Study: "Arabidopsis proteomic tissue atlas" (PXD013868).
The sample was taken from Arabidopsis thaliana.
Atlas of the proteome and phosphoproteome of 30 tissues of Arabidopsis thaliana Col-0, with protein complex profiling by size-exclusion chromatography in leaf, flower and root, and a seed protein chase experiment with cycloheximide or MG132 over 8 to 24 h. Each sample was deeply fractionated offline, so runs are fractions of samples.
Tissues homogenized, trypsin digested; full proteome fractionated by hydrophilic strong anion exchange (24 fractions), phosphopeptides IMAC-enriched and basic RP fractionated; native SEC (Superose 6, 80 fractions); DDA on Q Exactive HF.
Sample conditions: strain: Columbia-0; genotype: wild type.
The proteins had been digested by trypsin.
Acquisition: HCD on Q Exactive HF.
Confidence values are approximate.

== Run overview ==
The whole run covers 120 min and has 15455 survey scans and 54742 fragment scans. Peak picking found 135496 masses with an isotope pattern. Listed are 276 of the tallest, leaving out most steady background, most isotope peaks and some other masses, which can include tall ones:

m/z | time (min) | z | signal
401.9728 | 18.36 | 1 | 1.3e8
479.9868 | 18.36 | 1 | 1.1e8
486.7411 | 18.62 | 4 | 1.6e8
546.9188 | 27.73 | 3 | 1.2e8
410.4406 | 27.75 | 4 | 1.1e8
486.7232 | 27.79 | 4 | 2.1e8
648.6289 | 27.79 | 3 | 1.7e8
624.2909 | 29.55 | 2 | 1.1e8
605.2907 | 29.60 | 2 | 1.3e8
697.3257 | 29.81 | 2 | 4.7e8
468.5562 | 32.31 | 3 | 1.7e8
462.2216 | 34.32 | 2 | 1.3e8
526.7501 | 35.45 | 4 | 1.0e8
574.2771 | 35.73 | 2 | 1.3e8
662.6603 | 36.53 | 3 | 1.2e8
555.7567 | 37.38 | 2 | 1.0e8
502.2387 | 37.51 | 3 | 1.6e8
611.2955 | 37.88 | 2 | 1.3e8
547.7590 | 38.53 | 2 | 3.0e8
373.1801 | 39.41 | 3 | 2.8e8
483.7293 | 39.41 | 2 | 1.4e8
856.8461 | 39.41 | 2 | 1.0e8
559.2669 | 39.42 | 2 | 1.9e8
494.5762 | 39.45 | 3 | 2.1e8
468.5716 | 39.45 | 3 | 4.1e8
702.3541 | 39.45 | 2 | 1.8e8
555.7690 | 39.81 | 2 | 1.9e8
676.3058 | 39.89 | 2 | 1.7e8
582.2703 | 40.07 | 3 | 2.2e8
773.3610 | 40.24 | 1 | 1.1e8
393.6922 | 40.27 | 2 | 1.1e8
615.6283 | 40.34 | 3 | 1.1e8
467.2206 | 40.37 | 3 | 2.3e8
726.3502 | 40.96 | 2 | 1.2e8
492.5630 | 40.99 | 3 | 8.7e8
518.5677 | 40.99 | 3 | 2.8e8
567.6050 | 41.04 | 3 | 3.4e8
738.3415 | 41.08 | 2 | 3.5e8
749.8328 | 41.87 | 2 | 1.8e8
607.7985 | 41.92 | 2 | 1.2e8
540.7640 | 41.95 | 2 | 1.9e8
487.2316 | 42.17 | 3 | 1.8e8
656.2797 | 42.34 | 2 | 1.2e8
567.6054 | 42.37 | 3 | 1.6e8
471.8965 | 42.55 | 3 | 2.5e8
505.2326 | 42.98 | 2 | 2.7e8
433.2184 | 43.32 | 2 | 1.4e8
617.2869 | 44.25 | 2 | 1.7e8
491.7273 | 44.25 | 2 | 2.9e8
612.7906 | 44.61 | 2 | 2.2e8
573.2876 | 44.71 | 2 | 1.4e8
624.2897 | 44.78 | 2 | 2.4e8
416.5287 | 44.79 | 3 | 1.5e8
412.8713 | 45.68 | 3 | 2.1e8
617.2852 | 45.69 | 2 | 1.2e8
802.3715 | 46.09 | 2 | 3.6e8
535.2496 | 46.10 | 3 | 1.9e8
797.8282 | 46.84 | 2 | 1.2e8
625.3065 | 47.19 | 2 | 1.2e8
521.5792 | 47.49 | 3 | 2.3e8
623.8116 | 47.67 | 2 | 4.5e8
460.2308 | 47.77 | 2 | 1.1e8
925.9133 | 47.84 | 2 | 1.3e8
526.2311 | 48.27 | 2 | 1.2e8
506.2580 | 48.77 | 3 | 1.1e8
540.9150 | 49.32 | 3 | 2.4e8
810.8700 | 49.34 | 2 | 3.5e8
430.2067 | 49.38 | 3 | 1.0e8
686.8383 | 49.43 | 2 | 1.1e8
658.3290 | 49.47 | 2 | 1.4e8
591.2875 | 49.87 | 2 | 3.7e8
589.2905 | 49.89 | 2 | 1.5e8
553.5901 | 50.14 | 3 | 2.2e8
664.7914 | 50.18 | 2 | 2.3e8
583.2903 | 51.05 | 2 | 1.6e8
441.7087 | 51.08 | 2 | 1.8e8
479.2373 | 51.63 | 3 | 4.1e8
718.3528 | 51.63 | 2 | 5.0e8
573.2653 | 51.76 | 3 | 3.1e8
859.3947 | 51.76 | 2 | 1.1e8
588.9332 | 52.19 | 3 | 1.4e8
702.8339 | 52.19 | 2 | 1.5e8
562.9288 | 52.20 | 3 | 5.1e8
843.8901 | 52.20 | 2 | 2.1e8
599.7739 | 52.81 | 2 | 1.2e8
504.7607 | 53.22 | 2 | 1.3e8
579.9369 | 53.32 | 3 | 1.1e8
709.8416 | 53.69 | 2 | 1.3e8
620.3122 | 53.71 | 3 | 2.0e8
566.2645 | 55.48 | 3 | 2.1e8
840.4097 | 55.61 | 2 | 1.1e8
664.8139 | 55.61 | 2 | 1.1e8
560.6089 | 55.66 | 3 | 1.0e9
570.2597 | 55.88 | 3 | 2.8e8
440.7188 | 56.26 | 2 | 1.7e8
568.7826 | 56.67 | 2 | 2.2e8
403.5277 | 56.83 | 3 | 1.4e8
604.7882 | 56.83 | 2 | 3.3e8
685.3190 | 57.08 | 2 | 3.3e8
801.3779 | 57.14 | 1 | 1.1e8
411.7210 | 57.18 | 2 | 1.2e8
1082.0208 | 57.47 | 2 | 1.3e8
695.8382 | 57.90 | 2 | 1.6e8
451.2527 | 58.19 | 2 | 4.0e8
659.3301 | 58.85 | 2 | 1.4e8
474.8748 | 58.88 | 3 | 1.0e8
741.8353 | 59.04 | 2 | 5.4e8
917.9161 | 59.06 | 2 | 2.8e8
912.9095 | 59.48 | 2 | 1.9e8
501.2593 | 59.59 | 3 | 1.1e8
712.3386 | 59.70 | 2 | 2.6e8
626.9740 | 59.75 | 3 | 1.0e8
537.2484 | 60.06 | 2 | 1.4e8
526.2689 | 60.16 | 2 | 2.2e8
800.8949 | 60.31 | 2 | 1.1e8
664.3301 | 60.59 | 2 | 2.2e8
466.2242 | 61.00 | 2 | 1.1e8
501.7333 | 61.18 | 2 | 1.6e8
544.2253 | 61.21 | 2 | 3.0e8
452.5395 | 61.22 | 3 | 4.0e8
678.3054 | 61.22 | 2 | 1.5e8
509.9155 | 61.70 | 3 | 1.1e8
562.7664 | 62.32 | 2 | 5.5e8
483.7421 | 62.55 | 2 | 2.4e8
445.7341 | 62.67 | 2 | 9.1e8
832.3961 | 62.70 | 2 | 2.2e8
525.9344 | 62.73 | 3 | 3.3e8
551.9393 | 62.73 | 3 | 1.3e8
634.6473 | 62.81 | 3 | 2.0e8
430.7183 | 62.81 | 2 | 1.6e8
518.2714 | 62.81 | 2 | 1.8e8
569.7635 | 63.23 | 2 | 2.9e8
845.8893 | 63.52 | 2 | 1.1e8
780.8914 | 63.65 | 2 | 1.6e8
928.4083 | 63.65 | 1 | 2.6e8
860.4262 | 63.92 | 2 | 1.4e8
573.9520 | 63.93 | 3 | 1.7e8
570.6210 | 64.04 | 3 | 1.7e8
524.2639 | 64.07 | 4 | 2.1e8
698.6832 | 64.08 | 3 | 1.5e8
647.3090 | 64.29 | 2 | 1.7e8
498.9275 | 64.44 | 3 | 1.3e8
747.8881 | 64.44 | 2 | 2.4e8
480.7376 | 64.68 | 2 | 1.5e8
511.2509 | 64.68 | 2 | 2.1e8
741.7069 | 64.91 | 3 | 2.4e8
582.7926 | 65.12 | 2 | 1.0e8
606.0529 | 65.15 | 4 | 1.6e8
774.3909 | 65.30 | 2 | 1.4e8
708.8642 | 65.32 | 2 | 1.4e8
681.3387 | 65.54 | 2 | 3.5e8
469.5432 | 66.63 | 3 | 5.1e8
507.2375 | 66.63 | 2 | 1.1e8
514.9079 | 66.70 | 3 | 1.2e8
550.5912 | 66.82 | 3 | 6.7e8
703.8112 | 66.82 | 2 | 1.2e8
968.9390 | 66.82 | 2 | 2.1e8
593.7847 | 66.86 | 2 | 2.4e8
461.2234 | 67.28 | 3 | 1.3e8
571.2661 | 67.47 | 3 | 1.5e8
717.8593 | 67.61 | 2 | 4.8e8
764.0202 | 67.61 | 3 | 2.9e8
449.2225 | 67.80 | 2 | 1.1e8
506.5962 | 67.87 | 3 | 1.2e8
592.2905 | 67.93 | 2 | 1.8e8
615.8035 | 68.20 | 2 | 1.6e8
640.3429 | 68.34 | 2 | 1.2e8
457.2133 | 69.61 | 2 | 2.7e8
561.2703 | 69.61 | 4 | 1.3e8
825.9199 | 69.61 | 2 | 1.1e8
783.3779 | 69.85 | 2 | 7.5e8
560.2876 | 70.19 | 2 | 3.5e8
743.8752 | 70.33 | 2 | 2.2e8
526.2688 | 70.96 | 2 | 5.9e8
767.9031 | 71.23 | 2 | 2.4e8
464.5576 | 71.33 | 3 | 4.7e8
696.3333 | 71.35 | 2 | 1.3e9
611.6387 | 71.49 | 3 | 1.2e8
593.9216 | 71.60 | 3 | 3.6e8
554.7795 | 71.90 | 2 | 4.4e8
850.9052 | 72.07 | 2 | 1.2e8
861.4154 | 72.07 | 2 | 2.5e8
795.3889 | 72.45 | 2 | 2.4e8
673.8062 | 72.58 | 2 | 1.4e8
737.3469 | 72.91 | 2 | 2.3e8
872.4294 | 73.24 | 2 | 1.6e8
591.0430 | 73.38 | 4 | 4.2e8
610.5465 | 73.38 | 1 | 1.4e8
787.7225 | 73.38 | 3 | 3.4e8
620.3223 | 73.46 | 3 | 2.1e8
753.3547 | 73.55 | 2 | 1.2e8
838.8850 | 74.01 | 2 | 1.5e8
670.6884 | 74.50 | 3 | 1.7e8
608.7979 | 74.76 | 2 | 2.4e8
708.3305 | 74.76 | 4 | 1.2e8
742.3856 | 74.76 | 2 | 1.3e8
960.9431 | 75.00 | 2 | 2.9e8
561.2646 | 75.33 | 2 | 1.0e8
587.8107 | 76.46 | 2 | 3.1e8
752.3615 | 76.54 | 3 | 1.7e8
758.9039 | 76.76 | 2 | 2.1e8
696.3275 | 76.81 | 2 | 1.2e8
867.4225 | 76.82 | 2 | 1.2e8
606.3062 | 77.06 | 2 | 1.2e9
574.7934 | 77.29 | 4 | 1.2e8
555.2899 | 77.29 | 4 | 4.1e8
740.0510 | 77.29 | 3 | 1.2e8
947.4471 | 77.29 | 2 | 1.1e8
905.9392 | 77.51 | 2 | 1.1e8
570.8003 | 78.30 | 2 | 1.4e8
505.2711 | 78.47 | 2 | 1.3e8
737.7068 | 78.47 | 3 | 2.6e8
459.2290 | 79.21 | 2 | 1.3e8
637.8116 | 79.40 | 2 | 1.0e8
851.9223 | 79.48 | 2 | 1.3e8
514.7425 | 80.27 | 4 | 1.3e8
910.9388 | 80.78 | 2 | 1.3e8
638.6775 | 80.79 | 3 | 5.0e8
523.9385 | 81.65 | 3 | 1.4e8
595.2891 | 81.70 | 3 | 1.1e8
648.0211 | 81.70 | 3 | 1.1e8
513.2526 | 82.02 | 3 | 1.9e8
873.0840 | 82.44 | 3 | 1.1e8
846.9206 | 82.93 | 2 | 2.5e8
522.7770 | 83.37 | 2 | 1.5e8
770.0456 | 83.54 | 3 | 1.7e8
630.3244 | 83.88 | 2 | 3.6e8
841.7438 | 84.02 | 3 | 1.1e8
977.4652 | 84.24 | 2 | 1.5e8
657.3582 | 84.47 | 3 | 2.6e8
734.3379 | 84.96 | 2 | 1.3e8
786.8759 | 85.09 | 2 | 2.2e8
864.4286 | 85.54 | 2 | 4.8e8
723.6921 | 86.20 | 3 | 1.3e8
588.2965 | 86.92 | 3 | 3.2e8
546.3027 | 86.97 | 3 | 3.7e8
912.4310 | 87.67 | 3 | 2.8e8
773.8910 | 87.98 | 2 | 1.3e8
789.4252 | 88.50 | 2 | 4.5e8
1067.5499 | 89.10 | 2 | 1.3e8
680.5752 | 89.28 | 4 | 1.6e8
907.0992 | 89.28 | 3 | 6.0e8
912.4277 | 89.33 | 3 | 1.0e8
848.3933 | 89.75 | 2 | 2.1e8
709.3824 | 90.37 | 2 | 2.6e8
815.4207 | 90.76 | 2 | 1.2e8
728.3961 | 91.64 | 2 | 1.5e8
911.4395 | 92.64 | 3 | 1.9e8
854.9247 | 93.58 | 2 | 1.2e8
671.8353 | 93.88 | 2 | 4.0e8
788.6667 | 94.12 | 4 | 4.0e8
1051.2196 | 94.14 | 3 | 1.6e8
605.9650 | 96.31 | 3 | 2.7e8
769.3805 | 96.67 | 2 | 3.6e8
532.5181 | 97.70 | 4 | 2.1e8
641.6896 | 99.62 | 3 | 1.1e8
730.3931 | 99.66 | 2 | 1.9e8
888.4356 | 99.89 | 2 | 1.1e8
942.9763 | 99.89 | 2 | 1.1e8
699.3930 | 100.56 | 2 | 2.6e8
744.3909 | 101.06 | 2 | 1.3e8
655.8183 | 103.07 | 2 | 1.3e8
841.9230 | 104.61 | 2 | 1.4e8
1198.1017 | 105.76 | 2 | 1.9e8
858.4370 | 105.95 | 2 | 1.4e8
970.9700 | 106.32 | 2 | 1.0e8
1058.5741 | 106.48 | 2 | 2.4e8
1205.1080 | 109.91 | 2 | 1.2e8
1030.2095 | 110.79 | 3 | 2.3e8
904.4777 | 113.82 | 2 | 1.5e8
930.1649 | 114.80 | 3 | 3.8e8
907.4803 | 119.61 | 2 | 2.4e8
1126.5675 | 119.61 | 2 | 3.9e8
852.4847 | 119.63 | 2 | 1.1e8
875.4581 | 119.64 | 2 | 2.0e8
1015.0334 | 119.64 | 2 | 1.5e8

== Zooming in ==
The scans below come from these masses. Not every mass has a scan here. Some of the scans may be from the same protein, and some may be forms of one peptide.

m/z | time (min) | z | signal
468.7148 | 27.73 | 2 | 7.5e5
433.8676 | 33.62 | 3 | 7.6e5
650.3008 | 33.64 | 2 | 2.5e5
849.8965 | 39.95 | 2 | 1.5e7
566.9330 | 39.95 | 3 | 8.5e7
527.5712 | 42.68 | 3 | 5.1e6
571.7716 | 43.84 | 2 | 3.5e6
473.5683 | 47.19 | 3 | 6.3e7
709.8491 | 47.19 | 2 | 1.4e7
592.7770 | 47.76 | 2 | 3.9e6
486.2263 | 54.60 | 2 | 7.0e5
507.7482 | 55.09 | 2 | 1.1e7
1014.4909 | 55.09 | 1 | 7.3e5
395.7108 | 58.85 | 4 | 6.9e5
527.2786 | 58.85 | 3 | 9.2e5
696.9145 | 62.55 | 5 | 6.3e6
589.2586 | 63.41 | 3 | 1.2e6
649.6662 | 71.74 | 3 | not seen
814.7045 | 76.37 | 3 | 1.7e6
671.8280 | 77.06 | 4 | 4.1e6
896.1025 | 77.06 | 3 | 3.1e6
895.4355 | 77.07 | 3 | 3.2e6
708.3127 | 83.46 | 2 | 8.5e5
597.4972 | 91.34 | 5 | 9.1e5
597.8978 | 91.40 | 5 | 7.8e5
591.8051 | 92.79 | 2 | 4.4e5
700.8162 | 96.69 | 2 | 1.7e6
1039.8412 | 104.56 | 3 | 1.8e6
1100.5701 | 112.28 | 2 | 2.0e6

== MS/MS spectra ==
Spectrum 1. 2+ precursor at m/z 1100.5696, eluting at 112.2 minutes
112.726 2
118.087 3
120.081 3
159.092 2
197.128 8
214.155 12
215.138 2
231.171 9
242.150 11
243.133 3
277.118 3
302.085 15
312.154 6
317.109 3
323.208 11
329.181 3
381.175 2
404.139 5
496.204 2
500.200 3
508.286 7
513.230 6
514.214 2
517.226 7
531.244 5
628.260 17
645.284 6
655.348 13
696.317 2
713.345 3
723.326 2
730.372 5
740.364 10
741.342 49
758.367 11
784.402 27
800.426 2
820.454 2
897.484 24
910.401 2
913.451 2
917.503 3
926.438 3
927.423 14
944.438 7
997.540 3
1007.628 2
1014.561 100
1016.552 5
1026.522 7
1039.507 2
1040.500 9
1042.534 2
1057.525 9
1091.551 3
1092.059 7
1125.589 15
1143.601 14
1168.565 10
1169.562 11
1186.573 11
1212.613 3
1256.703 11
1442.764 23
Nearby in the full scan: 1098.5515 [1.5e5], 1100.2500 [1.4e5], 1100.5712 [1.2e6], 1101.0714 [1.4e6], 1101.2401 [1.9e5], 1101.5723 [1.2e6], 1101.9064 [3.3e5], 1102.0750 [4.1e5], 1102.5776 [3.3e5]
Interpretation: QLSSDNIWIEPPKNAFELV
Probability: 0.99
Could also be: -
Source protein: F-box/kelch-repeat protein At1g57790 (At1g57790, Q9FVS1)
What each peak is:
  118.087 y(1) +V
  231.171 y(2) +L
  820.454 y(7)
  917.503 y(8) +P
  1014.561 y(9) +P
  1143.601 y(10) +E
  1256.703 y(11) +I
  1442.764 y(12) +W
  242.150 b(2) +QL
  329.181 b(3) +S
  531.244 b(5) +SD
  645.284 b(6) +N
  758.367 b(7) +I
  944.438 b(8) +W
  1057.525 b(9) +I
  1186.573 b(10) +E
  997.540 y(9)-NH3
  1125.589 y(10)-H2O
  312.154 b(3)-NH3
  513.230 b(5)-H2O
  514.214 b(5)-NH3
  628.260 b(6)-NH3
  740.364 b(7)-H2O
  741.342 b(7)-NH3
  926.438 b(8)-H2O
  927.423 b(8)-NH3
  1039.507 b(9)-H2O
  1040.500 b(9)-NH3
  1168.565 b(10)-H2O
  1169.562 b(10)-NH3
  214.155 a(2)
  730.372 a(7)
  1091.551 precursor-H2O 2+
  1092.059 precursor-NH3 2+
  215.138 IE-CO internal
  243.133 IE internal
  277.118 FE internal
  317.109 SDN internal
  323.208 PPK internal
  404.139 SSDN internal
  508.286 PPKNA internal
  120.081 immonium F
  159.092 immonium W

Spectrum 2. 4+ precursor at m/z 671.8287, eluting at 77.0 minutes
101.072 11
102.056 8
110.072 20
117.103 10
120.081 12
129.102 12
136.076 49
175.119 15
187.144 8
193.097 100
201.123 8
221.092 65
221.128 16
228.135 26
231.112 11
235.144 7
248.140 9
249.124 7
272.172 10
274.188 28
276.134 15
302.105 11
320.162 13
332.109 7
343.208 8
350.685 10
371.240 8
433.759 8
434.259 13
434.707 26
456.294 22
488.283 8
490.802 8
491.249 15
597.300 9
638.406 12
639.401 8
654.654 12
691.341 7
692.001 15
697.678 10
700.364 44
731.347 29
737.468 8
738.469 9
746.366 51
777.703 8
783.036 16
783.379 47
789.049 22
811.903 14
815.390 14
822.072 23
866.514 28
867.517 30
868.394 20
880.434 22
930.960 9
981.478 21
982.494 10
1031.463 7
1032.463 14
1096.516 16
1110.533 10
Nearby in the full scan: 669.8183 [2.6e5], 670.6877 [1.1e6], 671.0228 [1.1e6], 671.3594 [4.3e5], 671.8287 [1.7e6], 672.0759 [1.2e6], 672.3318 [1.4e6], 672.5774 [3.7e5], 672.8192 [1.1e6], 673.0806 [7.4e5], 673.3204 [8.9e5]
Interpretation: GYVQFQTTHGDLNIELHC(+57.02)DIAPR
Probability: 0.99
Could also be: -
Source protein: Peptidyl-prolyl cis-trans isomerase CYP65 (CYP65, Q9FJX0)
What each peak is:
  175.119 y(1) +R
  272.172 y(2) +P
  343.208 y(3) +A
  456.294 y(4) +I
  731.347 y(6) +C(+57.02)D
  868.394 y(7) +H
  434.707 y(7) 2+
  981.478 y(8) +L
  491.249 y(8) 2+
  1110.533 y(9) +E
  783.379 y(13) 2+
  811.903 y(14) 2+ +G
  880.434 y(15) 2+ +H
  930.960 y(16) 2+ +T
  654.654 y(17) 3+ +T
  746.366 y(19) 3+ +FQ
  789.049 y(20) 3+ +Q
  822.072 y(21) 3+ +V
  221.092 b(2) +GY
  320.162 b(3) +V
  193.097 a(2)
  228.135 VQ internal
  248.140 QF-CO internal
  276.134 QF internal
  101.072 immonium Q
  102.056 immonium E
  110.072 immonium H
  120.081 immonium F
  136.076 immonium Y
Probable second peptide in the scan: TIRPGLVELSEDPDVDVR, 3+, precursor 670.69. Ions: y(2) 274.188, b(3) 371.240, y(4) 488.283, y(6) 700.364, b(7) 737.468, y(7) 815.390, b(8) 866.514, y(9) 1031.463

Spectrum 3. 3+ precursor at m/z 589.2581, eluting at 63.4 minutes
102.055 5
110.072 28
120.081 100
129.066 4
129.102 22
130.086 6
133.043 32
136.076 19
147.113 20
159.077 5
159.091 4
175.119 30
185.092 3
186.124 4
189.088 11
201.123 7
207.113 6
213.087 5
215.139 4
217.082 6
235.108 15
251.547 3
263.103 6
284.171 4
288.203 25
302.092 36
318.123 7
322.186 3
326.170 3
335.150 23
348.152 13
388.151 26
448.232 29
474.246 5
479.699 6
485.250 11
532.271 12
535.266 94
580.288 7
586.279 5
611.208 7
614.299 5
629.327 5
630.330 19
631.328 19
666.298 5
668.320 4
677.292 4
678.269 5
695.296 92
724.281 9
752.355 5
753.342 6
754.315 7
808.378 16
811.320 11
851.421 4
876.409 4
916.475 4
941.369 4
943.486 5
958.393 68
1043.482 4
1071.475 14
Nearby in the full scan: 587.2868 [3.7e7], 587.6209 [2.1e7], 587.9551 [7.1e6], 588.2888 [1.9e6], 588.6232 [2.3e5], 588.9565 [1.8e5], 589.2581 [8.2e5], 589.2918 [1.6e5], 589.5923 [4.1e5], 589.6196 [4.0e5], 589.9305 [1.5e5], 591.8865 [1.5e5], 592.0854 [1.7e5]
Interpretation: FSIHENDDLC(+57.02)SIC(+57.02)R
Probability: 0.99
Could also be: -
Source protein: PHD-type domain-containing protein (At2g27980, A0A654EWX3)
What each peak is:
  175.119 y(1) +R
  335.150 y(2) +C(+57.02)
  448.232 y(3) +I
  535.266 y(4) +S
  695.296 y(5) +C(+57.02)
  348.152 y(5) 2+
  808.378 y(6) +L
  235.108 b(2) +FS
  485.250 b(4) +IH
  614.299 b(5) +E
  958.393 b(8) +NDD
  479.699 b(8) 2+
  1071.475 b(9) +L
  318.123 y(2)-NH3
  677.292 y(5)-H2O
  678.269 y(5)-NH3
  941.369 b(8)-NH3
  207.113 a(2)
  1043.482 a(9)
  201.123 SI internal
  102.055 immonium E
  110.072 immonium H
  120.081 immonium F
  133.043 immonium C(cam)

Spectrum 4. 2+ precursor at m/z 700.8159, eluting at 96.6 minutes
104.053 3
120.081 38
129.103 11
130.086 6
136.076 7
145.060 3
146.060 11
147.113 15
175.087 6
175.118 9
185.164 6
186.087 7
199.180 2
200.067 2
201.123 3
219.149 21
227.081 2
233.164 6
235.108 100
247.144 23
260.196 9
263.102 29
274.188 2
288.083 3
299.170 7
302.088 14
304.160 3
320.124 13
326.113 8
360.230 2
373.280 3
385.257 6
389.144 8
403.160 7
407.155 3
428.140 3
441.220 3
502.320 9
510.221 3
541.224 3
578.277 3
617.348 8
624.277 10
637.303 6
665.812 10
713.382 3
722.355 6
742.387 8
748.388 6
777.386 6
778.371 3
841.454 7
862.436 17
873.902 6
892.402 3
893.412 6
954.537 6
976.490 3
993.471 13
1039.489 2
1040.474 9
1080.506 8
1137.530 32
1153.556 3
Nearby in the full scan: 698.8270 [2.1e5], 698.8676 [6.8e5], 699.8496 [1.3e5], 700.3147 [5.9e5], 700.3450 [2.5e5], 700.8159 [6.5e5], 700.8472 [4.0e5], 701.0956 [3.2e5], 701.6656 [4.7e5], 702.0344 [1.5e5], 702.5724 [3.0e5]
Interpretation: DFGSMNMDELLK selected as M+1
Probability: 0.99
Could also be: -
Source protein: ABSCISIC ACID-INSENSITIVE 5-like protein 4 (ABF1, Q9M7Q5) (or a close relative)
What each peak is:
  147.113 y(1) +K
  260.196 y(2) +L
  373.280 y(3) +L
  502.320 y(4) +E
  617.348 y(5) +D
  748.388 y(6) +M
  862.436 y(7) +N
  993.471 y(8) +M
  1080.506 y(9) +S
  1137.530 y(10) +G
  263.102 b(2) +DF
  320.124 b(3) +G
  407.155 b(4) +S
  129.103 y(1)-H2O
  130.086 y(1)-NH3
  389.144 b(4)-H2O
  235.108 a(2)
  145.060 GS internal
  104.053 immonium M
  120.081 immonium F

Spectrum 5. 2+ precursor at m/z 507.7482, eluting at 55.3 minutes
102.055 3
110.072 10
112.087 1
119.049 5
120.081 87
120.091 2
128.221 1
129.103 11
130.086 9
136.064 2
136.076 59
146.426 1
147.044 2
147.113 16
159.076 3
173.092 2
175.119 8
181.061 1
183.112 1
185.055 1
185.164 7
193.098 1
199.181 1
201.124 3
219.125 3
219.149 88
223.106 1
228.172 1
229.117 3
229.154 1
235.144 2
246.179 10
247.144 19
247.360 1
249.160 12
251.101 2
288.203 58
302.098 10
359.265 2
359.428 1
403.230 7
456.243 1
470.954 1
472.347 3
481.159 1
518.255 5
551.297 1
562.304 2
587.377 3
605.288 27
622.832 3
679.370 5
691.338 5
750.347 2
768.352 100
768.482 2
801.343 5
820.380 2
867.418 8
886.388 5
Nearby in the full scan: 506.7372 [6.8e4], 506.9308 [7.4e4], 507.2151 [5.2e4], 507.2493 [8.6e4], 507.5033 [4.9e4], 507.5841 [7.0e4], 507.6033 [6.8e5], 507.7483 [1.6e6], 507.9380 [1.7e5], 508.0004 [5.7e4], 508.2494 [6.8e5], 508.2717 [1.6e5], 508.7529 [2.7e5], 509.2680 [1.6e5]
Interpretation: FVYSDDIR
Probability: 0.99
Could also be: -
Source protein: Protein PHOX3 (PHOX3, F4K487)
What each peak is:
  175.119 y(1) +R
  288.203 y(2) +I
  403.230 y(3) +D
  518.255 y(4) +D
  605.288 y(5) +S
  768.352 y(6) +Y
  867.418 y(7) +V
  247.144 b(2) +FV
  750.347 y(6)-H2O
  219.149 a(2)
  201.124 DI-CO internal
  223.106 YS-CO internal
  229.117 DI internal
  251.101 YS internal
  481.159 YSDD internal
  112.087 immonium R-NH3
  120.081 immonium F
  136.076 immonium Y

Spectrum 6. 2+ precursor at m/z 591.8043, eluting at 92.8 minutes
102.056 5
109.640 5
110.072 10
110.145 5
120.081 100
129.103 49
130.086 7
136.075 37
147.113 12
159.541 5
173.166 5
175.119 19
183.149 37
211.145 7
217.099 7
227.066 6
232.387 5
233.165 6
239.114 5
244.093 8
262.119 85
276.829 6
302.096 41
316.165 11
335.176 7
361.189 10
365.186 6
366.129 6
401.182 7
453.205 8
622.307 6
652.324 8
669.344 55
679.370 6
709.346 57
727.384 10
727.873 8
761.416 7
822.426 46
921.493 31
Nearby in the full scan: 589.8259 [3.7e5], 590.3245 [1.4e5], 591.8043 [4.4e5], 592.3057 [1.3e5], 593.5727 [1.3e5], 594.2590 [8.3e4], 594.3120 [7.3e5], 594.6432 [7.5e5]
Interpretation: FNVLGYQWR
Probability: 0.99
Could also be: -
Source protein: hypothetical protein (At4g13330, A0A5S9XS61)
What each peak is:
  175.119 y(1) +R
  652.324 y(4) +YQW
  709.346 y(5) +G
  921.493 y(7) +VL
  262.119 b(2) +FN
  361.189 b(3) +V
  822.426 b(7)
  120.081 immonium F
  136.075 immonium Y

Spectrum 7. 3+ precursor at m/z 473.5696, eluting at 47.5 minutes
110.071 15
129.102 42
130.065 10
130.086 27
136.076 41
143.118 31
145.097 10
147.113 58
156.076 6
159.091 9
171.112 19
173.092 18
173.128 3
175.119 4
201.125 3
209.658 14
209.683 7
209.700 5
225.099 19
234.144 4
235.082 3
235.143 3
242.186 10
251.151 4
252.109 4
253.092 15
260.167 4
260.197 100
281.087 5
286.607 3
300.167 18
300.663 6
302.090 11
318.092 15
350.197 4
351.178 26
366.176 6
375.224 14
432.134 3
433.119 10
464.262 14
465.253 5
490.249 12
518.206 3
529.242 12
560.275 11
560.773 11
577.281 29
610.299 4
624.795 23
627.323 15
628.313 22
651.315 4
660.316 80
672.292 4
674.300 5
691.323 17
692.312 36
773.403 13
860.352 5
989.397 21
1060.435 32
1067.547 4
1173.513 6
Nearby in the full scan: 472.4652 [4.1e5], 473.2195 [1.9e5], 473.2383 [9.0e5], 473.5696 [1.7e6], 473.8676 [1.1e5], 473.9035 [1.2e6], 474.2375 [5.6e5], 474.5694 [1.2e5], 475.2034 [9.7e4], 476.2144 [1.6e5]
Interpretation: VAEERGESWDLK
Probability: 0.99
Could also be: -
Source protein: Ferredoxin--NADP reductase, root isozyme 2, chloroplastic (RFNR2, Q9S9P8)
What each peak is:
  147.113 y(1) +K
  260.197 y(2) +L
  375.224 y(3) +D
  560.275 y(9) 2+
  624.795 y(10) 2+ +E
  660.316 y(11) 2+ +A
  171.112 b(2) +VA
  129.102 y(1)-H2O
  130.086 y(1)-NH3
  242.186 y(2)-H2O
  651.315 y(11)-H2O 2+
  143.118 a(2)
  159.091 immonium W
  560.773 y(9) 2+ isotope

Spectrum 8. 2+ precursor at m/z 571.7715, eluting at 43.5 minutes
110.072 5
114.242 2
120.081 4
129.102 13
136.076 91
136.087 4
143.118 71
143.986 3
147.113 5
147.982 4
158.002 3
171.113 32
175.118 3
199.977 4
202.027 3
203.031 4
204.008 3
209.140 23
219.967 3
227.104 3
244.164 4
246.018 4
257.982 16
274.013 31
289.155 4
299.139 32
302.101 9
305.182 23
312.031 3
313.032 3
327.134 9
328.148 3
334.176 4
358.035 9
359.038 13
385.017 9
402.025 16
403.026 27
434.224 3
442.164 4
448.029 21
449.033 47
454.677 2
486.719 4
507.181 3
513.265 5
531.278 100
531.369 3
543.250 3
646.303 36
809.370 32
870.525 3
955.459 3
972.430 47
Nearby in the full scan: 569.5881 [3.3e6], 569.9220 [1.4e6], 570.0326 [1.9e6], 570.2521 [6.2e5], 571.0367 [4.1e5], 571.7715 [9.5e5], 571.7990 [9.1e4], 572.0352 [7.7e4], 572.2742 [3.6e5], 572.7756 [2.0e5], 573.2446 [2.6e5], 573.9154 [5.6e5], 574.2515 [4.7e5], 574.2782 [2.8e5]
Interpretation: AVYYDPETGK
Probability: 0.99
Could also be: -
Source protein: Ferredoxin--NADP reductase, root isozyme 2, chloroplastic (RFNR2, Q9S9P8)
What each peak is:
  147.113 y(1) +K
  305.182 y(3) +TG
  434.224 y(4) +E
  531.278 y(5) +P
  646.303 y(6) +D
  809.370 y(7) +Y
  972.430 y(8) +Y
  486.719 y(8) 2+
  171.113 b(2) +AV
  334.176 b(3) +Y
  129.102 y(1)-H2O
  513.265 y(5)-H2O
  143.118 a(2)
  227.104 PE internal
  299.139 YY-CO internal
  327.134 YY internal
  328.148 PET internal
  442.164 YYD internal
  136.076 immonium Y

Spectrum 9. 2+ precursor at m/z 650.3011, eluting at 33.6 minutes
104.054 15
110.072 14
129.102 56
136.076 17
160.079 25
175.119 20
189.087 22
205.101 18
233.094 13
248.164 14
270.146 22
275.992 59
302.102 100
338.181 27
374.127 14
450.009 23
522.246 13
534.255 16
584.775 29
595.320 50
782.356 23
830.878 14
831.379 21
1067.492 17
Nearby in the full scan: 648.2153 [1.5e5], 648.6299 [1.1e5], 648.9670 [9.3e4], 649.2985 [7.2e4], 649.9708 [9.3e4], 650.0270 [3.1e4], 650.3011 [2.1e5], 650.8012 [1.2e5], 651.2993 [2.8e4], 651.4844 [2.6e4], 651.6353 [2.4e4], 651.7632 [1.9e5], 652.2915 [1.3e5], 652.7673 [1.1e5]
Interpretation: MTDEEVKEYR
Probability: 0.98
Could also be: -
Source protein: PHD-type domain-containing protein (At2g27980, A0A654EWX3)
What each peak is:
  175.119 y(1) +R
  338.181 y(2) +Y
  595.320 y(4) +KE
  1067.492 y(8)
  534.255 y(8) 2+
  584.775 y(9) 2+ +T
  233.094 b(2) +MT
  205.101 a(2)
  104.054 immonium M
  136.076 immonium Y

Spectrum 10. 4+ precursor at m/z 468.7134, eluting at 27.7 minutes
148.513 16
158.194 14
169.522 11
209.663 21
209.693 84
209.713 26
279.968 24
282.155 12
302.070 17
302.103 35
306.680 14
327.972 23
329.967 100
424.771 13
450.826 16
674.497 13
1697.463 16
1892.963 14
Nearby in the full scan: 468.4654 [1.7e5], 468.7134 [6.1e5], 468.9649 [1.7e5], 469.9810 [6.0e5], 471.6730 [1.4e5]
Interpretation: no reliable match

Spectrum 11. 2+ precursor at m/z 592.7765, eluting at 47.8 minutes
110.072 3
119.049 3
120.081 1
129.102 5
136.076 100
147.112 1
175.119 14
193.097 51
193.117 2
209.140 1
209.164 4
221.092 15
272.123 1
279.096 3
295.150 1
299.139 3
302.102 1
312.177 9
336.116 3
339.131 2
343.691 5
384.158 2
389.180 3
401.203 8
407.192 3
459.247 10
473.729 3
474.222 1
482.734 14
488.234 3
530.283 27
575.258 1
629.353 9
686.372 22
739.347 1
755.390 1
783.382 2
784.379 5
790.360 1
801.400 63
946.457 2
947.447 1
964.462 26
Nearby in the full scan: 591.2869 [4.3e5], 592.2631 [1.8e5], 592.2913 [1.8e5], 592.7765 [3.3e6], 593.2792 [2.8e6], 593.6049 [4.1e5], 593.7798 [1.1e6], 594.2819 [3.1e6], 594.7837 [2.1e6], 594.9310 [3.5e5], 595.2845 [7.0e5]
Interpretation: GYYN(+0.98)GVAFHR
Probability: 0.99
Could also be: -
Source protein: Peptidyl-prolyl cis-trans isomerase CYP65 (CYP65, Q9FJX0)
What each peak is:
  175.119 y(1) +R
  312.177 y(2) +H
  459.247 y(3) +F
  530.283 y(4) +A
  629.353 y(5) +V
  686.372 y(6) +G
  343.691 y(6) 2+
  801.400 y(7) +N(+0.98)
  401.203 y(7) 2+
  964.462 y(8) +Y
  482.734 y(8) 2+
  221.092 b(2) +GY
  384.158 b(3) +Y
  295.150 y(2)-NH3
  784.379 y(7)-NH3
  474.222 y(8)-NH3 2+
  193.097 a(2)
  272.123 N(+0.98)GV internal
  279.096 YN(+0.98) internal
  336.116 YN(+0.98)G internal
  110.072 immonium H
  120.081 immonium F
  136.076 immonium Y

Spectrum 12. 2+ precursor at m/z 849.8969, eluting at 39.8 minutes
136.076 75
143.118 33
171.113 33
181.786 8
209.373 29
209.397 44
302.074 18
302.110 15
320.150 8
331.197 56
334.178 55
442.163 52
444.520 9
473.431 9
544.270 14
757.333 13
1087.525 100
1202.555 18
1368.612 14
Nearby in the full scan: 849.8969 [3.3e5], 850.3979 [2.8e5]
Against scan 8, this peptide measures about 556.25 Da heavier. Recurring here: that scan's b(2) and b(3). Moved by the same mass: that scan's y(5) to 1087.525 (y(10) here), y(6) to 1202.555 (y(11) here).
Interpretation: AVYYDPETGKEDPSK
Probability: 0.90
Could also be: -
Source protein: Ferredoxin--NADP reductase, root isozyme 2, chloroplastic (RFNR2, Q9S9P8)
What each peak is:
  331.197 y(3) +PSK
  1087.525 y(10)
  544.270 y(10) 2+
  1202.555 y(11) +D
  171.113 b(2) +AV
  334.178 b(3) +Y
  1368.612 b(12)
  143.118 a(2)
  442.163 YYD internal
  136.076 immonium Y

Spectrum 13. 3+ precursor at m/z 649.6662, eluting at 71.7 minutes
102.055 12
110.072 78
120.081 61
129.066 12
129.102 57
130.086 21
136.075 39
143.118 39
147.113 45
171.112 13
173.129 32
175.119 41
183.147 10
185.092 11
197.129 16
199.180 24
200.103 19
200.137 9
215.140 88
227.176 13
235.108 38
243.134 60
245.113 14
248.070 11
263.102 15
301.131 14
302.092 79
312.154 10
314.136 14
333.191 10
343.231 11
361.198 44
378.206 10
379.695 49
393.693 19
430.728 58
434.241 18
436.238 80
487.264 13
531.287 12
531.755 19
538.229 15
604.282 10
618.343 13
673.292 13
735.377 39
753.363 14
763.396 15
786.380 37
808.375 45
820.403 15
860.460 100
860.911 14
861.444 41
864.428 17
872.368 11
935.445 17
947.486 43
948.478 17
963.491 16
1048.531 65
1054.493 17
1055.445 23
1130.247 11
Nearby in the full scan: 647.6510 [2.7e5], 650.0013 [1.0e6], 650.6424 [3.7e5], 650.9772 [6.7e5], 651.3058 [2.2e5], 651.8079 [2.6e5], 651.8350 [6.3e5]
Interpretation: HYKDELLTSPSEITWK
Probability: 0.99
Could also be: -
Source protein: Rab-GAP TBC domain-containing protein (C24_LOCUS440, A0A5S9SKZ1)
What each peak is:
  147.113 y(1) +K
  333.191 y(2) +W
  434.241 y(3) +T
  763.396 y(6) +SEI
  860.460 y(7) +P
  430.728 y(7) 2+
  947.486 y(8) +S
  1048.531 y(9) +T
  301.131 b(2) +HY
  673.292 b(5) +KDE
  786.380 b(6) +L
  393.693 b(6) 2+
  129.102 y(1)-H2O
  130.086 y(1)-NH3
  314.136 PSE internal
  102.055 immonium E
  110.072 immonium H
  136.075 immonium Y

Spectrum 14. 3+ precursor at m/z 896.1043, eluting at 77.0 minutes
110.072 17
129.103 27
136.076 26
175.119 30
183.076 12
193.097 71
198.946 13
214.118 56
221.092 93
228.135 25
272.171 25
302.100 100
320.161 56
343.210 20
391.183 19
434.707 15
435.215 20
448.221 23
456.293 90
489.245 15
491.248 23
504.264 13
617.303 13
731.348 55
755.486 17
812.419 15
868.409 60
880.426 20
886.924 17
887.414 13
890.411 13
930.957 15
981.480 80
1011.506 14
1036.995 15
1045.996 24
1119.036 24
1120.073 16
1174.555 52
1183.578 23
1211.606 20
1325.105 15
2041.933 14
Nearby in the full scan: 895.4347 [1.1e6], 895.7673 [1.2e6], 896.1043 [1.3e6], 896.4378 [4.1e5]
Interpretation: GYVQFQTTHGDLNIELHC(+57.02)DIAPR selected as M+2
Probability: 0.98
Could also be: -
Source protein: Peptidyl-prolyl cis-trans isomerase CYP65 (CYP65, Q9FJX0)
What each peak is:
  175.119 y(1) +R
  272.171 y(2) +P
  343.210 y(3) +A
  456.293 y(4) +I
  731.348 y(6) +C(+57.02)D
  868.409 y(7) +H
  434.707 y(7) 2+
  981.480 y(8) +L
  491.248 y(8) 2+
  880.426 y(15) 2+
  930.957 y(16) 2+ +T
  1119.036 y(19) 2+ +FQT
  221.092 b(2) +GY
  320.161 b(3) +V
  448.221 b(4) +Q
  1036.995 y(18)-NH3 2+
  1174.555 y(20)-NH3 2+
  193.097 a(2)
  228.135 VQ internal
  110.072 immonium H
  136.076 immonium Y

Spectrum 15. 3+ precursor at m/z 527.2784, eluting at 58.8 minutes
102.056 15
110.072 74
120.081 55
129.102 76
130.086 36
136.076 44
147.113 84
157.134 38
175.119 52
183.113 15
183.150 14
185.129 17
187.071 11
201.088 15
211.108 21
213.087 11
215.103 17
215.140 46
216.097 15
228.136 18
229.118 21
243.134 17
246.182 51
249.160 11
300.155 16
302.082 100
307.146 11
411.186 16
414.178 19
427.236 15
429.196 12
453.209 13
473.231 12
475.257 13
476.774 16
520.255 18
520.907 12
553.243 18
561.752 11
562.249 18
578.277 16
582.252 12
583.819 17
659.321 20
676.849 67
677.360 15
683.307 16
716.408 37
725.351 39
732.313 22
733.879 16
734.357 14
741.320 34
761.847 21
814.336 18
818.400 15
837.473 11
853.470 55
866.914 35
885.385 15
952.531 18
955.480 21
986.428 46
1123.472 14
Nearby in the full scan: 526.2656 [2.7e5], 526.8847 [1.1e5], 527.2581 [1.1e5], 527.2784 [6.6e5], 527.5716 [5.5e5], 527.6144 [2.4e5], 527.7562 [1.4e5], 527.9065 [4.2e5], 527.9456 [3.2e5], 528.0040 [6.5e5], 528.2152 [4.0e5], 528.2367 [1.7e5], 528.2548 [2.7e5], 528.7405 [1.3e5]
Interpretation: LNGEDVVHYAHVVK
Probability: 0.99
Could also be: -
Source protein: LysM domain-containing GPI-anchored protein 2 (LYM2, O23006)
What each peak is:
  147.113 y(1) +K
  246.182 y(2) +V
  716.408 y(6)
  853.470 y(7) +H
  427.236 y(7) 2+
  952.531 y(8) +V
  476.774 y(8) 2+
  583.819 y(10) 2+ +DV
  676.849 y(12) 2+ +GE
  733.879 y(13) 2+ +N
  228.136 b(2) +LN
  129.102 y(1)-H2O
  130.086 y(1)-NH3
  725.351 y(13)-NH3 2+
  211.108 b(2)-NH3
  659.321 b(12)-NH3 2+
  102.056 immonium E
  110.072 immonium H
  136.076 immonium Y

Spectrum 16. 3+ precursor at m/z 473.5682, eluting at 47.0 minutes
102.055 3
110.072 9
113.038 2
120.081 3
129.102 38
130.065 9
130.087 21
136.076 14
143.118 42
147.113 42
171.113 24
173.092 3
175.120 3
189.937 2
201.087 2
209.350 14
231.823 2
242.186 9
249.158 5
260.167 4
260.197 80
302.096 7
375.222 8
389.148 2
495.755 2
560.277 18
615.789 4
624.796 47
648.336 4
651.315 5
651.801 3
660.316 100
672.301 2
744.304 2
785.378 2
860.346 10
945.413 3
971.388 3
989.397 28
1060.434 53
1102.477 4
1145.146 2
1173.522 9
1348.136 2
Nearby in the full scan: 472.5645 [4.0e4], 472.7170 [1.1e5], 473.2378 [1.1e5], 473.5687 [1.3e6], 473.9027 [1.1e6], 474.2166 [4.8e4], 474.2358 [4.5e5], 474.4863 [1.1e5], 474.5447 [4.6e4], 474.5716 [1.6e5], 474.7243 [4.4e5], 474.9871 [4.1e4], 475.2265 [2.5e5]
The same precursor as scan 7. The peaks in common include that scan's b(2), y(1), y(2), y(3), y(9) 2+, y(10) 2+ and y(11) 2+.
Interpretation: VAEERGESWDLK
Probability: 0.99
Could also be: -
Source protein: Ferredoxin--NADP reductase, root isozyme 2, chloroplastic (RFNR2, Q9S9P8)
What each peak is:
  147.113 y(1) +K
  260.197 y(2) +L
  375.222 y(3) +D
  648.336 y(5) +SW
  495.755 y(8) 2+ +RGE
  560.277 y(9) 2+ +E
  624.796 y(10) 2+ +E
  660.316 y(11) 2+ +A
  171.113 b(2) +VA
  129.102 y(1)-H2O
  130.087 y(1)-NH3
  242.186 y(2)-H2O
  615.789 y(10)-H2O 2+
  651.315 y(11)-H2O 2+
  651.801 y(11)-NH3 2+
  143.118 a(2)
  173.092 AE-CO internal
  201.087 AE internal
  389.148 SWD internal
  102.055 immonium E

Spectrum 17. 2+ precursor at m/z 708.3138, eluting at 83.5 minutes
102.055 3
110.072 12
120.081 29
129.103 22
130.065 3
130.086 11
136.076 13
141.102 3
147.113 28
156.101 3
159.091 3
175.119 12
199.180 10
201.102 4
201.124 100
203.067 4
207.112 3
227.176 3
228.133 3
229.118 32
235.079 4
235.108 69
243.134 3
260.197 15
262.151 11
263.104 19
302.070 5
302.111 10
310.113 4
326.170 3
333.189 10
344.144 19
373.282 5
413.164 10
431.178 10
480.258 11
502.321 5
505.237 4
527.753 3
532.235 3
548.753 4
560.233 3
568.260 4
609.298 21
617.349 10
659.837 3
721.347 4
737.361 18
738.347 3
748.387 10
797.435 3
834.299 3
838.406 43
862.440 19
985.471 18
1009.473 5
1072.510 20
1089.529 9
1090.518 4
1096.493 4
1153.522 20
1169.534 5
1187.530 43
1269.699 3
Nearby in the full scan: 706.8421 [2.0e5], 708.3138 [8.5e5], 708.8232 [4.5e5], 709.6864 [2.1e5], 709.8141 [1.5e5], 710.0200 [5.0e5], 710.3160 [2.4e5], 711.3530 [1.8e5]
Interpretation: DFGSM(+15.99)NMDELLK
Probability: 0.99
Could also be: -
Source protein: ABSCISIC ACID-INSENSITIVE 5-like protein 4 (ABF1, Q9M7Q5) (or a close relative)
What each peak is:
  147.113 y(1) +K
  260.197 y(2) +L
  373.282 y(3) +L
  502.321 y(4) +E
  617.349 y(5) +D
  748.387 y(6) +M
  862.440 y(7) +N
  1009.473 y(8) +M(+15.99)
  505.237 y(8) 2+
  1096.493 y(9) +S
  548.753 y(9) 2+
  1153.522 y(10) +G
  263.104 b(2) +DF
  129.103 y(1)-H2O
  130.086 y(1)-NH3
  1089.529 y(10)-CH4SO
  568.260 y(10)-H2O 2+
  302.111 b(3)-H2O
  235.108 a(2)
  102.055 immonium E
  120.081 immonium F

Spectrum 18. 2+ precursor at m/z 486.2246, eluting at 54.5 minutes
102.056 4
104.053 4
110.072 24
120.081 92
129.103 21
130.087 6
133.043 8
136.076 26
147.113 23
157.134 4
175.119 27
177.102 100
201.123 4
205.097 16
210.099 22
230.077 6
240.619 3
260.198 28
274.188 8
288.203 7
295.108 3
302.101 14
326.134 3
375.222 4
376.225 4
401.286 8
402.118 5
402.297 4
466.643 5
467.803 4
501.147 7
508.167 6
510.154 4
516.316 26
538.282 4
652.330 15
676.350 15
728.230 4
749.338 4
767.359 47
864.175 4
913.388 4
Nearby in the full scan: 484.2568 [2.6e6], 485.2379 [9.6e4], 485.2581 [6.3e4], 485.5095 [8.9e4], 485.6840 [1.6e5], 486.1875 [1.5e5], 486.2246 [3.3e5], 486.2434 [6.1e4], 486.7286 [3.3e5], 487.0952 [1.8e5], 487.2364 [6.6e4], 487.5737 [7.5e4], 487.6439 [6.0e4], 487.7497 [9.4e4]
Interpretation: GFDNYDLK
Probability: 0.99
Could also be: -
Source protein: Rab-GAP TBC domain-containing protein (C24_LOCUS440, A0A5S9SKZ1)
What each peak is:
  147.113 y(1) +K
  260.198 y(2) +L
  375.222 y(3) +D
  538.282 y(4) +Y
  652.330 y(5) +N
  767.359 y(6) +D
  205.097 b(2) +GF
  129.103 y(1)-H2O
  130.087 y(1)-NH3
  749.338 y(6)-H2O
  177.102 a(2)
  230.077 DN internal
  508.167 DNYD internal
  120.081 immonium F
  136.076 immonium Y

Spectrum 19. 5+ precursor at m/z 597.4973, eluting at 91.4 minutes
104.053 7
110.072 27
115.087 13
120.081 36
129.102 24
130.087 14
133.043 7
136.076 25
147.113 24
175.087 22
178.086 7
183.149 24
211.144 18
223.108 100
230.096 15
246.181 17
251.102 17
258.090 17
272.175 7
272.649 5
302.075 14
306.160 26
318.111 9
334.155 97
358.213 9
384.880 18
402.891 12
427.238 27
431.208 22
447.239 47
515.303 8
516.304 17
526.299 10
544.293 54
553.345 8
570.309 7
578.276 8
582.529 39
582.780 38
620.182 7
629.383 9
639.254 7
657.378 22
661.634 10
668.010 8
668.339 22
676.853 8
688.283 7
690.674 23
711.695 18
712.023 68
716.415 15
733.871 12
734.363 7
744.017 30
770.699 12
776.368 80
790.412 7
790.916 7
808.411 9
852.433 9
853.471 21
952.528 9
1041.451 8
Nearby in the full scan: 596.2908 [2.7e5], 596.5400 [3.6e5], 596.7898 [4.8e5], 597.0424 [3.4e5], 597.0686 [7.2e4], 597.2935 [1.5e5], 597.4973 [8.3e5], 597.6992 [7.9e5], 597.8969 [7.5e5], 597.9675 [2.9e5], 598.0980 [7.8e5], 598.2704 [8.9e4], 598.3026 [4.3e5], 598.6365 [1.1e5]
Compared with scan 15, this peptide measures about 1403.64 Da heavier. The peaks in common include that scan's y(1), y(2), y(6), y(7), y(7) 2+, y(8), y(12) 2+ and y(13) 2+.
Interpretation: FWIPLPC(+57.02)SC(+57.02)DKLNGEDVVHYAHVVK
Probability: 0.99
Could also be: -
Source protein: LysM domain-containing GPI-anchored protein 2 (LYM2, O23006)
What each peak is:
  147.113 y(1) +K
  246.181 y(2) +V
  553.345 y(5) +AHV
  716.415 y(6) +Y
  853.471 y(7) +H
  427.238 y(7) 2+
  952.528 y(8) +V
  526.299 y(9) 2+ +V
  676.853 y(12) 2+ +GED
  733.871 y(13) 2+ +N
  790.412 y(14) 2+ +L
  690.674 y(18) 3+
  744.017 y(19) 3+ +C(+57.02)
  776.368 y(20) 3+ +P
  334.155 b(2) +FW
  447.239 b(3) +I
  544.293 b(4) +P
  657.378 b(5) +L
  129.102 y(1)-H2O
  130.087 y(1)-NH3
  668.339 y(12)-NH3 2+
  306.160 a(2)
  629.383 a(5)
  183.149 IP-CO internal
  211.144 IP internal
  230.096 PC(+57.02)-CO internal
  258.090 PC(+57.02) internal
  620.182 PC(+57.02)SC(+57.02)D internal
  110.072 immonium H
  120.081 immonium F
  133.043 immonium C(cam)
  136.076 immonium Y
  790.916 y(14) 2+ isotope

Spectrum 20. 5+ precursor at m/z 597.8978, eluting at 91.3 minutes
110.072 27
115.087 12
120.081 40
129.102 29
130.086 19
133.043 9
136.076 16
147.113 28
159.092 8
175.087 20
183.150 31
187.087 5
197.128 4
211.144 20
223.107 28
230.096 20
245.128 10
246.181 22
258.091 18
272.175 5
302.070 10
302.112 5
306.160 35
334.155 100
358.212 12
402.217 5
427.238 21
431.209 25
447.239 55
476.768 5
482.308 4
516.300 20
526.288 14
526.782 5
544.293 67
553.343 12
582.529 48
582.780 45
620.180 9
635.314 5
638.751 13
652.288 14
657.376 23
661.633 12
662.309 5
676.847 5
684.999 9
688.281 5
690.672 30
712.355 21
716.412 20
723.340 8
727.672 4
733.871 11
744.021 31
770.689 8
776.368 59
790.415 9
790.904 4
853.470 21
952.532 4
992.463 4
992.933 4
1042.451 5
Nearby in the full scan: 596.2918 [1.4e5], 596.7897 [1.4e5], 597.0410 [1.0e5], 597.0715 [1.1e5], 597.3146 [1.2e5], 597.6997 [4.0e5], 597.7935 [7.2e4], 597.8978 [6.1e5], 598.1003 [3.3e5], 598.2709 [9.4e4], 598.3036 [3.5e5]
Interpretation: FWIPLPC(+57.02)SC(+57.02)DKLNGEDVVHYAHVVK selected as M+2
Probability: 0.95
Could also be: -
Source protein: LysM domain-containing GPI-anchored protein 2 (LYM2, O23006)
What each peak is:
  147.113 y(1) +K
  246.181 y(2) +V
  482.308 y(4) +HV
  553.343 y(5) +A
  716.412 y(6) +Y
  853.470 y(7) +H
  427.238 y(7) 2+
  952.532 y(8) +V
  476.768 y(8) 2+
  676.847 y(12) 2+
  733.871 y(13) 2+ +N
  790.415 y(14) 2+ +L
  690.672 y(18) 3+
  744.021 y(19) 3+ +C(+57.02)
  776.368 y(20) 3+ +P
  334.155 b(2) +FW
  447.239 b(3) +I
  544.293 b(4) +P
  657.376 b(5) +L
  129.102 y(1)-H2O
  130.086 y(1)-NH3
  526.288 b(4)-H2O
  306.160 a(2)
  516.300 a(4)
  183.150 IP-CO internal
  211.144 IP internal
  230.096 PC(+57.02)-CO internal
  258.091 PC(+57.02) internal
  620.180 PC(+57.02)SC(+57.02)D internal
  110.072 immonium H
  120.081 immonium F
  133.043 immonium C(cam)
  136.076 immonium Y
  159.092 immonium W

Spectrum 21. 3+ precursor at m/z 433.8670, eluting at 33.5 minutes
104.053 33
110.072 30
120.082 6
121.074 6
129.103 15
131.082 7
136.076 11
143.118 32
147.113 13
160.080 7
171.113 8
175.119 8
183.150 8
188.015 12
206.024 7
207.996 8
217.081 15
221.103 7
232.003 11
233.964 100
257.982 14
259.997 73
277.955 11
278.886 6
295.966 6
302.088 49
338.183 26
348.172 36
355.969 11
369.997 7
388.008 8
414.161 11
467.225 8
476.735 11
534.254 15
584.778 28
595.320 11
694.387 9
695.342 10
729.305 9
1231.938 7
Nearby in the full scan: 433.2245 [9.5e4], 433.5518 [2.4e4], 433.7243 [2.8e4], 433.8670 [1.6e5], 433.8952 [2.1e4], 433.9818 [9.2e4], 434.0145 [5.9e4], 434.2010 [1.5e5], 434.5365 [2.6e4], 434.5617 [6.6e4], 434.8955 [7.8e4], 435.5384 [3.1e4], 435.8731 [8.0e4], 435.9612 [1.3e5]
The same neutral mass as scan 9, at another charge and at about the same time. Shared peaks include that scan's y(1), y(2), y(4), y(8) 2+ and y(9) 2+.
Interpretation: MTDEEVKEYR
Probability: 0.99
Could also be: -
Source protein: PHD-type domain-containing protein (At2g27980, A0A654EWX3)
What each peak is:
  175.119 y(1) +R
  338.183 y(2) +Y
  467.225 y(3) +E
  595.320 y(4) +K
  694.387 y(5) +V
  476.735 y(7) 2+ +EE
  534.254 y(8) 2+ +D
  584.778 y(9) 2+ +T
  104.053 immonium M
  136.076 immonium Y

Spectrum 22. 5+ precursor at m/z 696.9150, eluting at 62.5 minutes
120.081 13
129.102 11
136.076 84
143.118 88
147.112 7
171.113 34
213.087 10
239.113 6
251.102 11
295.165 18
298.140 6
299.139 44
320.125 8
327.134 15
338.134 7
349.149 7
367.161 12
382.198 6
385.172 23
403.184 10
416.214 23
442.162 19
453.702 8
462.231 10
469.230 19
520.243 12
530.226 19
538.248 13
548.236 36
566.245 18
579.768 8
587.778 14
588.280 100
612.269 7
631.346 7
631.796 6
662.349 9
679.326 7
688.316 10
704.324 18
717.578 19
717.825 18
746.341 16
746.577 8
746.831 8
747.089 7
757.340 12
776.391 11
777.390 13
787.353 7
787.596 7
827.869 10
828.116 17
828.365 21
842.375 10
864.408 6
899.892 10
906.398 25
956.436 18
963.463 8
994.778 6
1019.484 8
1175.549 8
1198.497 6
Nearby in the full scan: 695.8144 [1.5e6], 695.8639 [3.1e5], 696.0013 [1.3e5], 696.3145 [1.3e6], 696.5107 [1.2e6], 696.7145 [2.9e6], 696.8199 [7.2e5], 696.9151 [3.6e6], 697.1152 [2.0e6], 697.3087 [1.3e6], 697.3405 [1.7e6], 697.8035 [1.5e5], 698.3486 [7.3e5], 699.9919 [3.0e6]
Interpretation: AVYYDPETGKEDPSKN(+0.98)GVC(+57.02)SNFLC(+57.02)DSKPGDK selected as M+2
Probability: 0.85
Could also be: another sequence or form (prob. 0.15)
Source protein: Ferredoxin--NADP reductase, root isozyme 2, chloroplastic (RFNR2, Q9S9P8)
What each peak is:
  147.112 y(1) +K
  416.214 y(4) +PGD
  631.346 y(6) +SK
  906.398 y(8) +C(+57.02)D
  453.702 y(8) 2+
  1019.484 y(9) +L
  842.375 y(15) 2+
  899.892 y(16) 2+ +N(+0.98)
  704.324 y(19) 3+ +PSK
  828.365 y(22) 3+ +KED
  956.436 y(26) 3+
  994.778 y(27) 3+ +D
  171.113 b(2) +AV
  612.269 b(5) +YYD
  129.102 y(1)-H2O
  631.796 y(11)-H2O 2+
  143.118 a(2)
  349.149 SNF internal
  385.172 PETG internal
  442.162 YYD internal
  120.081 immonium F
  136.076 immonium Y

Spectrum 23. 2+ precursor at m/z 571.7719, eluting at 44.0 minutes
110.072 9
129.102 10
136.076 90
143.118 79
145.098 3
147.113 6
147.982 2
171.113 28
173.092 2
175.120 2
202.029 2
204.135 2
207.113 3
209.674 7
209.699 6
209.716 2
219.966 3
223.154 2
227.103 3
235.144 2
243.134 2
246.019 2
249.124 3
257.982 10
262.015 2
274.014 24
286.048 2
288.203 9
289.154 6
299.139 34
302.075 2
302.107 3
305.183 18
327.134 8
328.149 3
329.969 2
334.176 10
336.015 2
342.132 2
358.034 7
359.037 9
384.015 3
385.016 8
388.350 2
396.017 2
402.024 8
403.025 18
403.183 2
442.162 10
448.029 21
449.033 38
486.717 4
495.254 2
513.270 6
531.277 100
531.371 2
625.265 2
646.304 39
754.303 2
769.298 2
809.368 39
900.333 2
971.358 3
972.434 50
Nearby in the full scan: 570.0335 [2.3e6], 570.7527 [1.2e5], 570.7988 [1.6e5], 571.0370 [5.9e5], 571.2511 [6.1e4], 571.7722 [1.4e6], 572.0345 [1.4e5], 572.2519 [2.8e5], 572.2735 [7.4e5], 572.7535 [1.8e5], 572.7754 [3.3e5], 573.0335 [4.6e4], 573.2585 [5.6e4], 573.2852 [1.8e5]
The same precursor as scan 8. Recurring here: scan 8's b(3), y(1), y(3), y(5), y(6), y(7), y(8) and y(8) 2+.
Interpretation: AVYYDPETGK
Probability: 0.99
Could also be: -
Source protein: Ferredoxin--NADP reductase, root isozyme 2, chloroplastic (RFNR2, Q9S9P8)
What each peak is:
  147.113 y(1) +K
  204.135 y(2) +G
  305.183 y(3) +T
  531.277 y(5) +PE
  646.304 y(6) +D
  809.368 y(7) +Y
  972.434 y(8) +Y
  486.717 y(8) 2+
  171.113 b(2) +AV
  334.176 b(3) +Y
  129.102 y(1)-H2O
  513.270 y(5)-H2O
  143.118 a(2)
  227.103 PE internal
  299.139 YY-CO internal
  327.134 YY internal
  328.149 PET internal
  342.132 DPE internal
  442.162 YYD internal
  136.076 immonium Y

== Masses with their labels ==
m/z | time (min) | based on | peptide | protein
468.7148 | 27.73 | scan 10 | unlabelled | -
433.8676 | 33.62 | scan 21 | MTDEEVKEYR | PHD-type domain-containing protein (A0A654EWX3)
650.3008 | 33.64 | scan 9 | MTDEEVKEYR | PHD-type domain-containing protein (A0A654EWX3)
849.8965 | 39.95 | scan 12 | AVYYDPETGKEDPSK | RFNR2
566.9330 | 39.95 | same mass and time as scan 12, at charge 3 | AVYYDPETGKEDPSK | RFNR2
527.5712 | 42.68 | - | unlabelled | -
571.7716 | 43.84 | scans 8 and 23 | AVYYDPETGK | RFNR2
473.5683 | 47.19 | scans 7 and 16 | VAEERGESWDLK | RFNR2
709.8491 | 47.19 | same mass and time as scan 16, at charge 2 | VAEERGESWDLK | RFNR2
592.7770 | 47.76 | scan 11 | GYYN(+0.98)GVAFHR | CYP65
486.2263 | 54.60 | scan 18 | GFDNYDLK | Rab-GAP TBC domain-containing protein (A0A5S9SKZ1)
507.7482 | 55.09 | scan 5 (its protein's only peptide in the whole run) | FVYSDDIR | PHOX3 (rests on one peptide)
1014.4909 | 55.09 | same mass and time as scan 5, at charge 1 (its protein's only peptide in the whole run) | FVYSDDIR | PHOX3 (rests on one peptide)
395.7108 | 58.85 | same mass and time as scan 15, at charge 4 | LNGEDVVHYAHVVK | LYM2
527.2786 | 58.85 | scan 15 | LNGEDVVHYAHVVK | LYM2
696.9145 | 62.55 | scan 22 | AVYYDPETGKEDPSKN(+0.98)GVC(+57.02)SNFLC(+57.02)DSKPGDK selected as M+2 | RFNR2
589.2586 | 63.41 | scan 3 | FSIHENDDLC(+57.02)SIC(+57.02)R | PHD-type domain-containing protein (A0A654EWX3)
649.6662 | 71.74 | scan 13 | HYKDELLTSPSEITWK | Rab-GAP TBC domain-containing protein (A0A5S9SKZ1)
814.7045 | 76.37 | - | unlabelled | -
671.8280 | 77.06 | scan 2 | GYVQFQTTHGDLNIELHC(+57.02)DIAPR | CYP65
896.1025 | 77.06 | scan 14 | GYVQFQTTHGDLNIELHC(+57.02)DIAPR selected as M+2 | CYP65
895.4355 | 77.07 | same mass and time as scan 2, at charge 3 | GYVQFQTTHGDLNIELHC(+57.02)DIAPR | CYP65
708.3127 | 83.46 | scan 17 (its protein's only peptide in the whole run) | DFGSM(+15.99)NMDELLK | ABF1 (or a close relative) (rests on one peptide)
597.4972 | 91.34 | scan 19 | FWIPLPC(+57.02)SC(+57.02)DKLNGEDVVHYAHVVK | LYM2
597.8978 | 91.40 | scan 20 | FWIPLPC(+57.02)SC(+57.02)DKLNGEDVVHYAHVVK selected as M+2 | LYM2
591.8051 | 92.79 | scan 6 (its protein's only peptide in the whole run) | FNVLGYQWR | hypothetical protein (A0A5S9XS61) (rests on one peptide)
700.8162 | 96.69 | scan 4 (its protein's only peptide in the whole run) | DFGSMNMDELLK selected as M+1 | ABF1 (or a close relative) (rests on one peptide)
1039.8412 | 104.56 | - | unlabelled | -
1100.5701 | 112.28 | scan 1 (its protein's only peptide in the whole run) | QLSSDNIWIEPPKNAFELV | At1g57790 (rests on one peptide)

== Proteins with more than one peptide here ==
- Scans 2, 11 and 14: 2 peptides of Peptidyl-prolyl cis-trans isomerase CYP65 (CYP65, Q9FJX0). These scans cover residues 344-366 and 378-387 of its 595 residues.
- Scans 3, 9 and 21: 2 peptides of PHD-type domain-containing protein (At2g27980, A0A654EWX3). These scans cover residues 689-702 and 1030-1039 of its 1072 residues.
- Scans 7, 8, 12, 16, 22 and 23: 4 peptides of Ferredoxin--NADP reductase, root isozyme 2, chloroplastic (RFNR2, Q9S9P8). These scans cover residues 182-212 and 356-367 of its 382 residues.
- Scans 13 and 18: 2 peptides of Rab-GAP TBC domain-containing protein (C24_LOCUS440, A0A5S9SKZ1). These scans cover residues 158-173 and 179-186 of its 521 residues.
- Scans 15, 19 and 20: 2 peptides of LysM domain-containing GPI-anchored protein 2 (LYM2, O23006). These scans cover residues 153-177 of its 350 residues.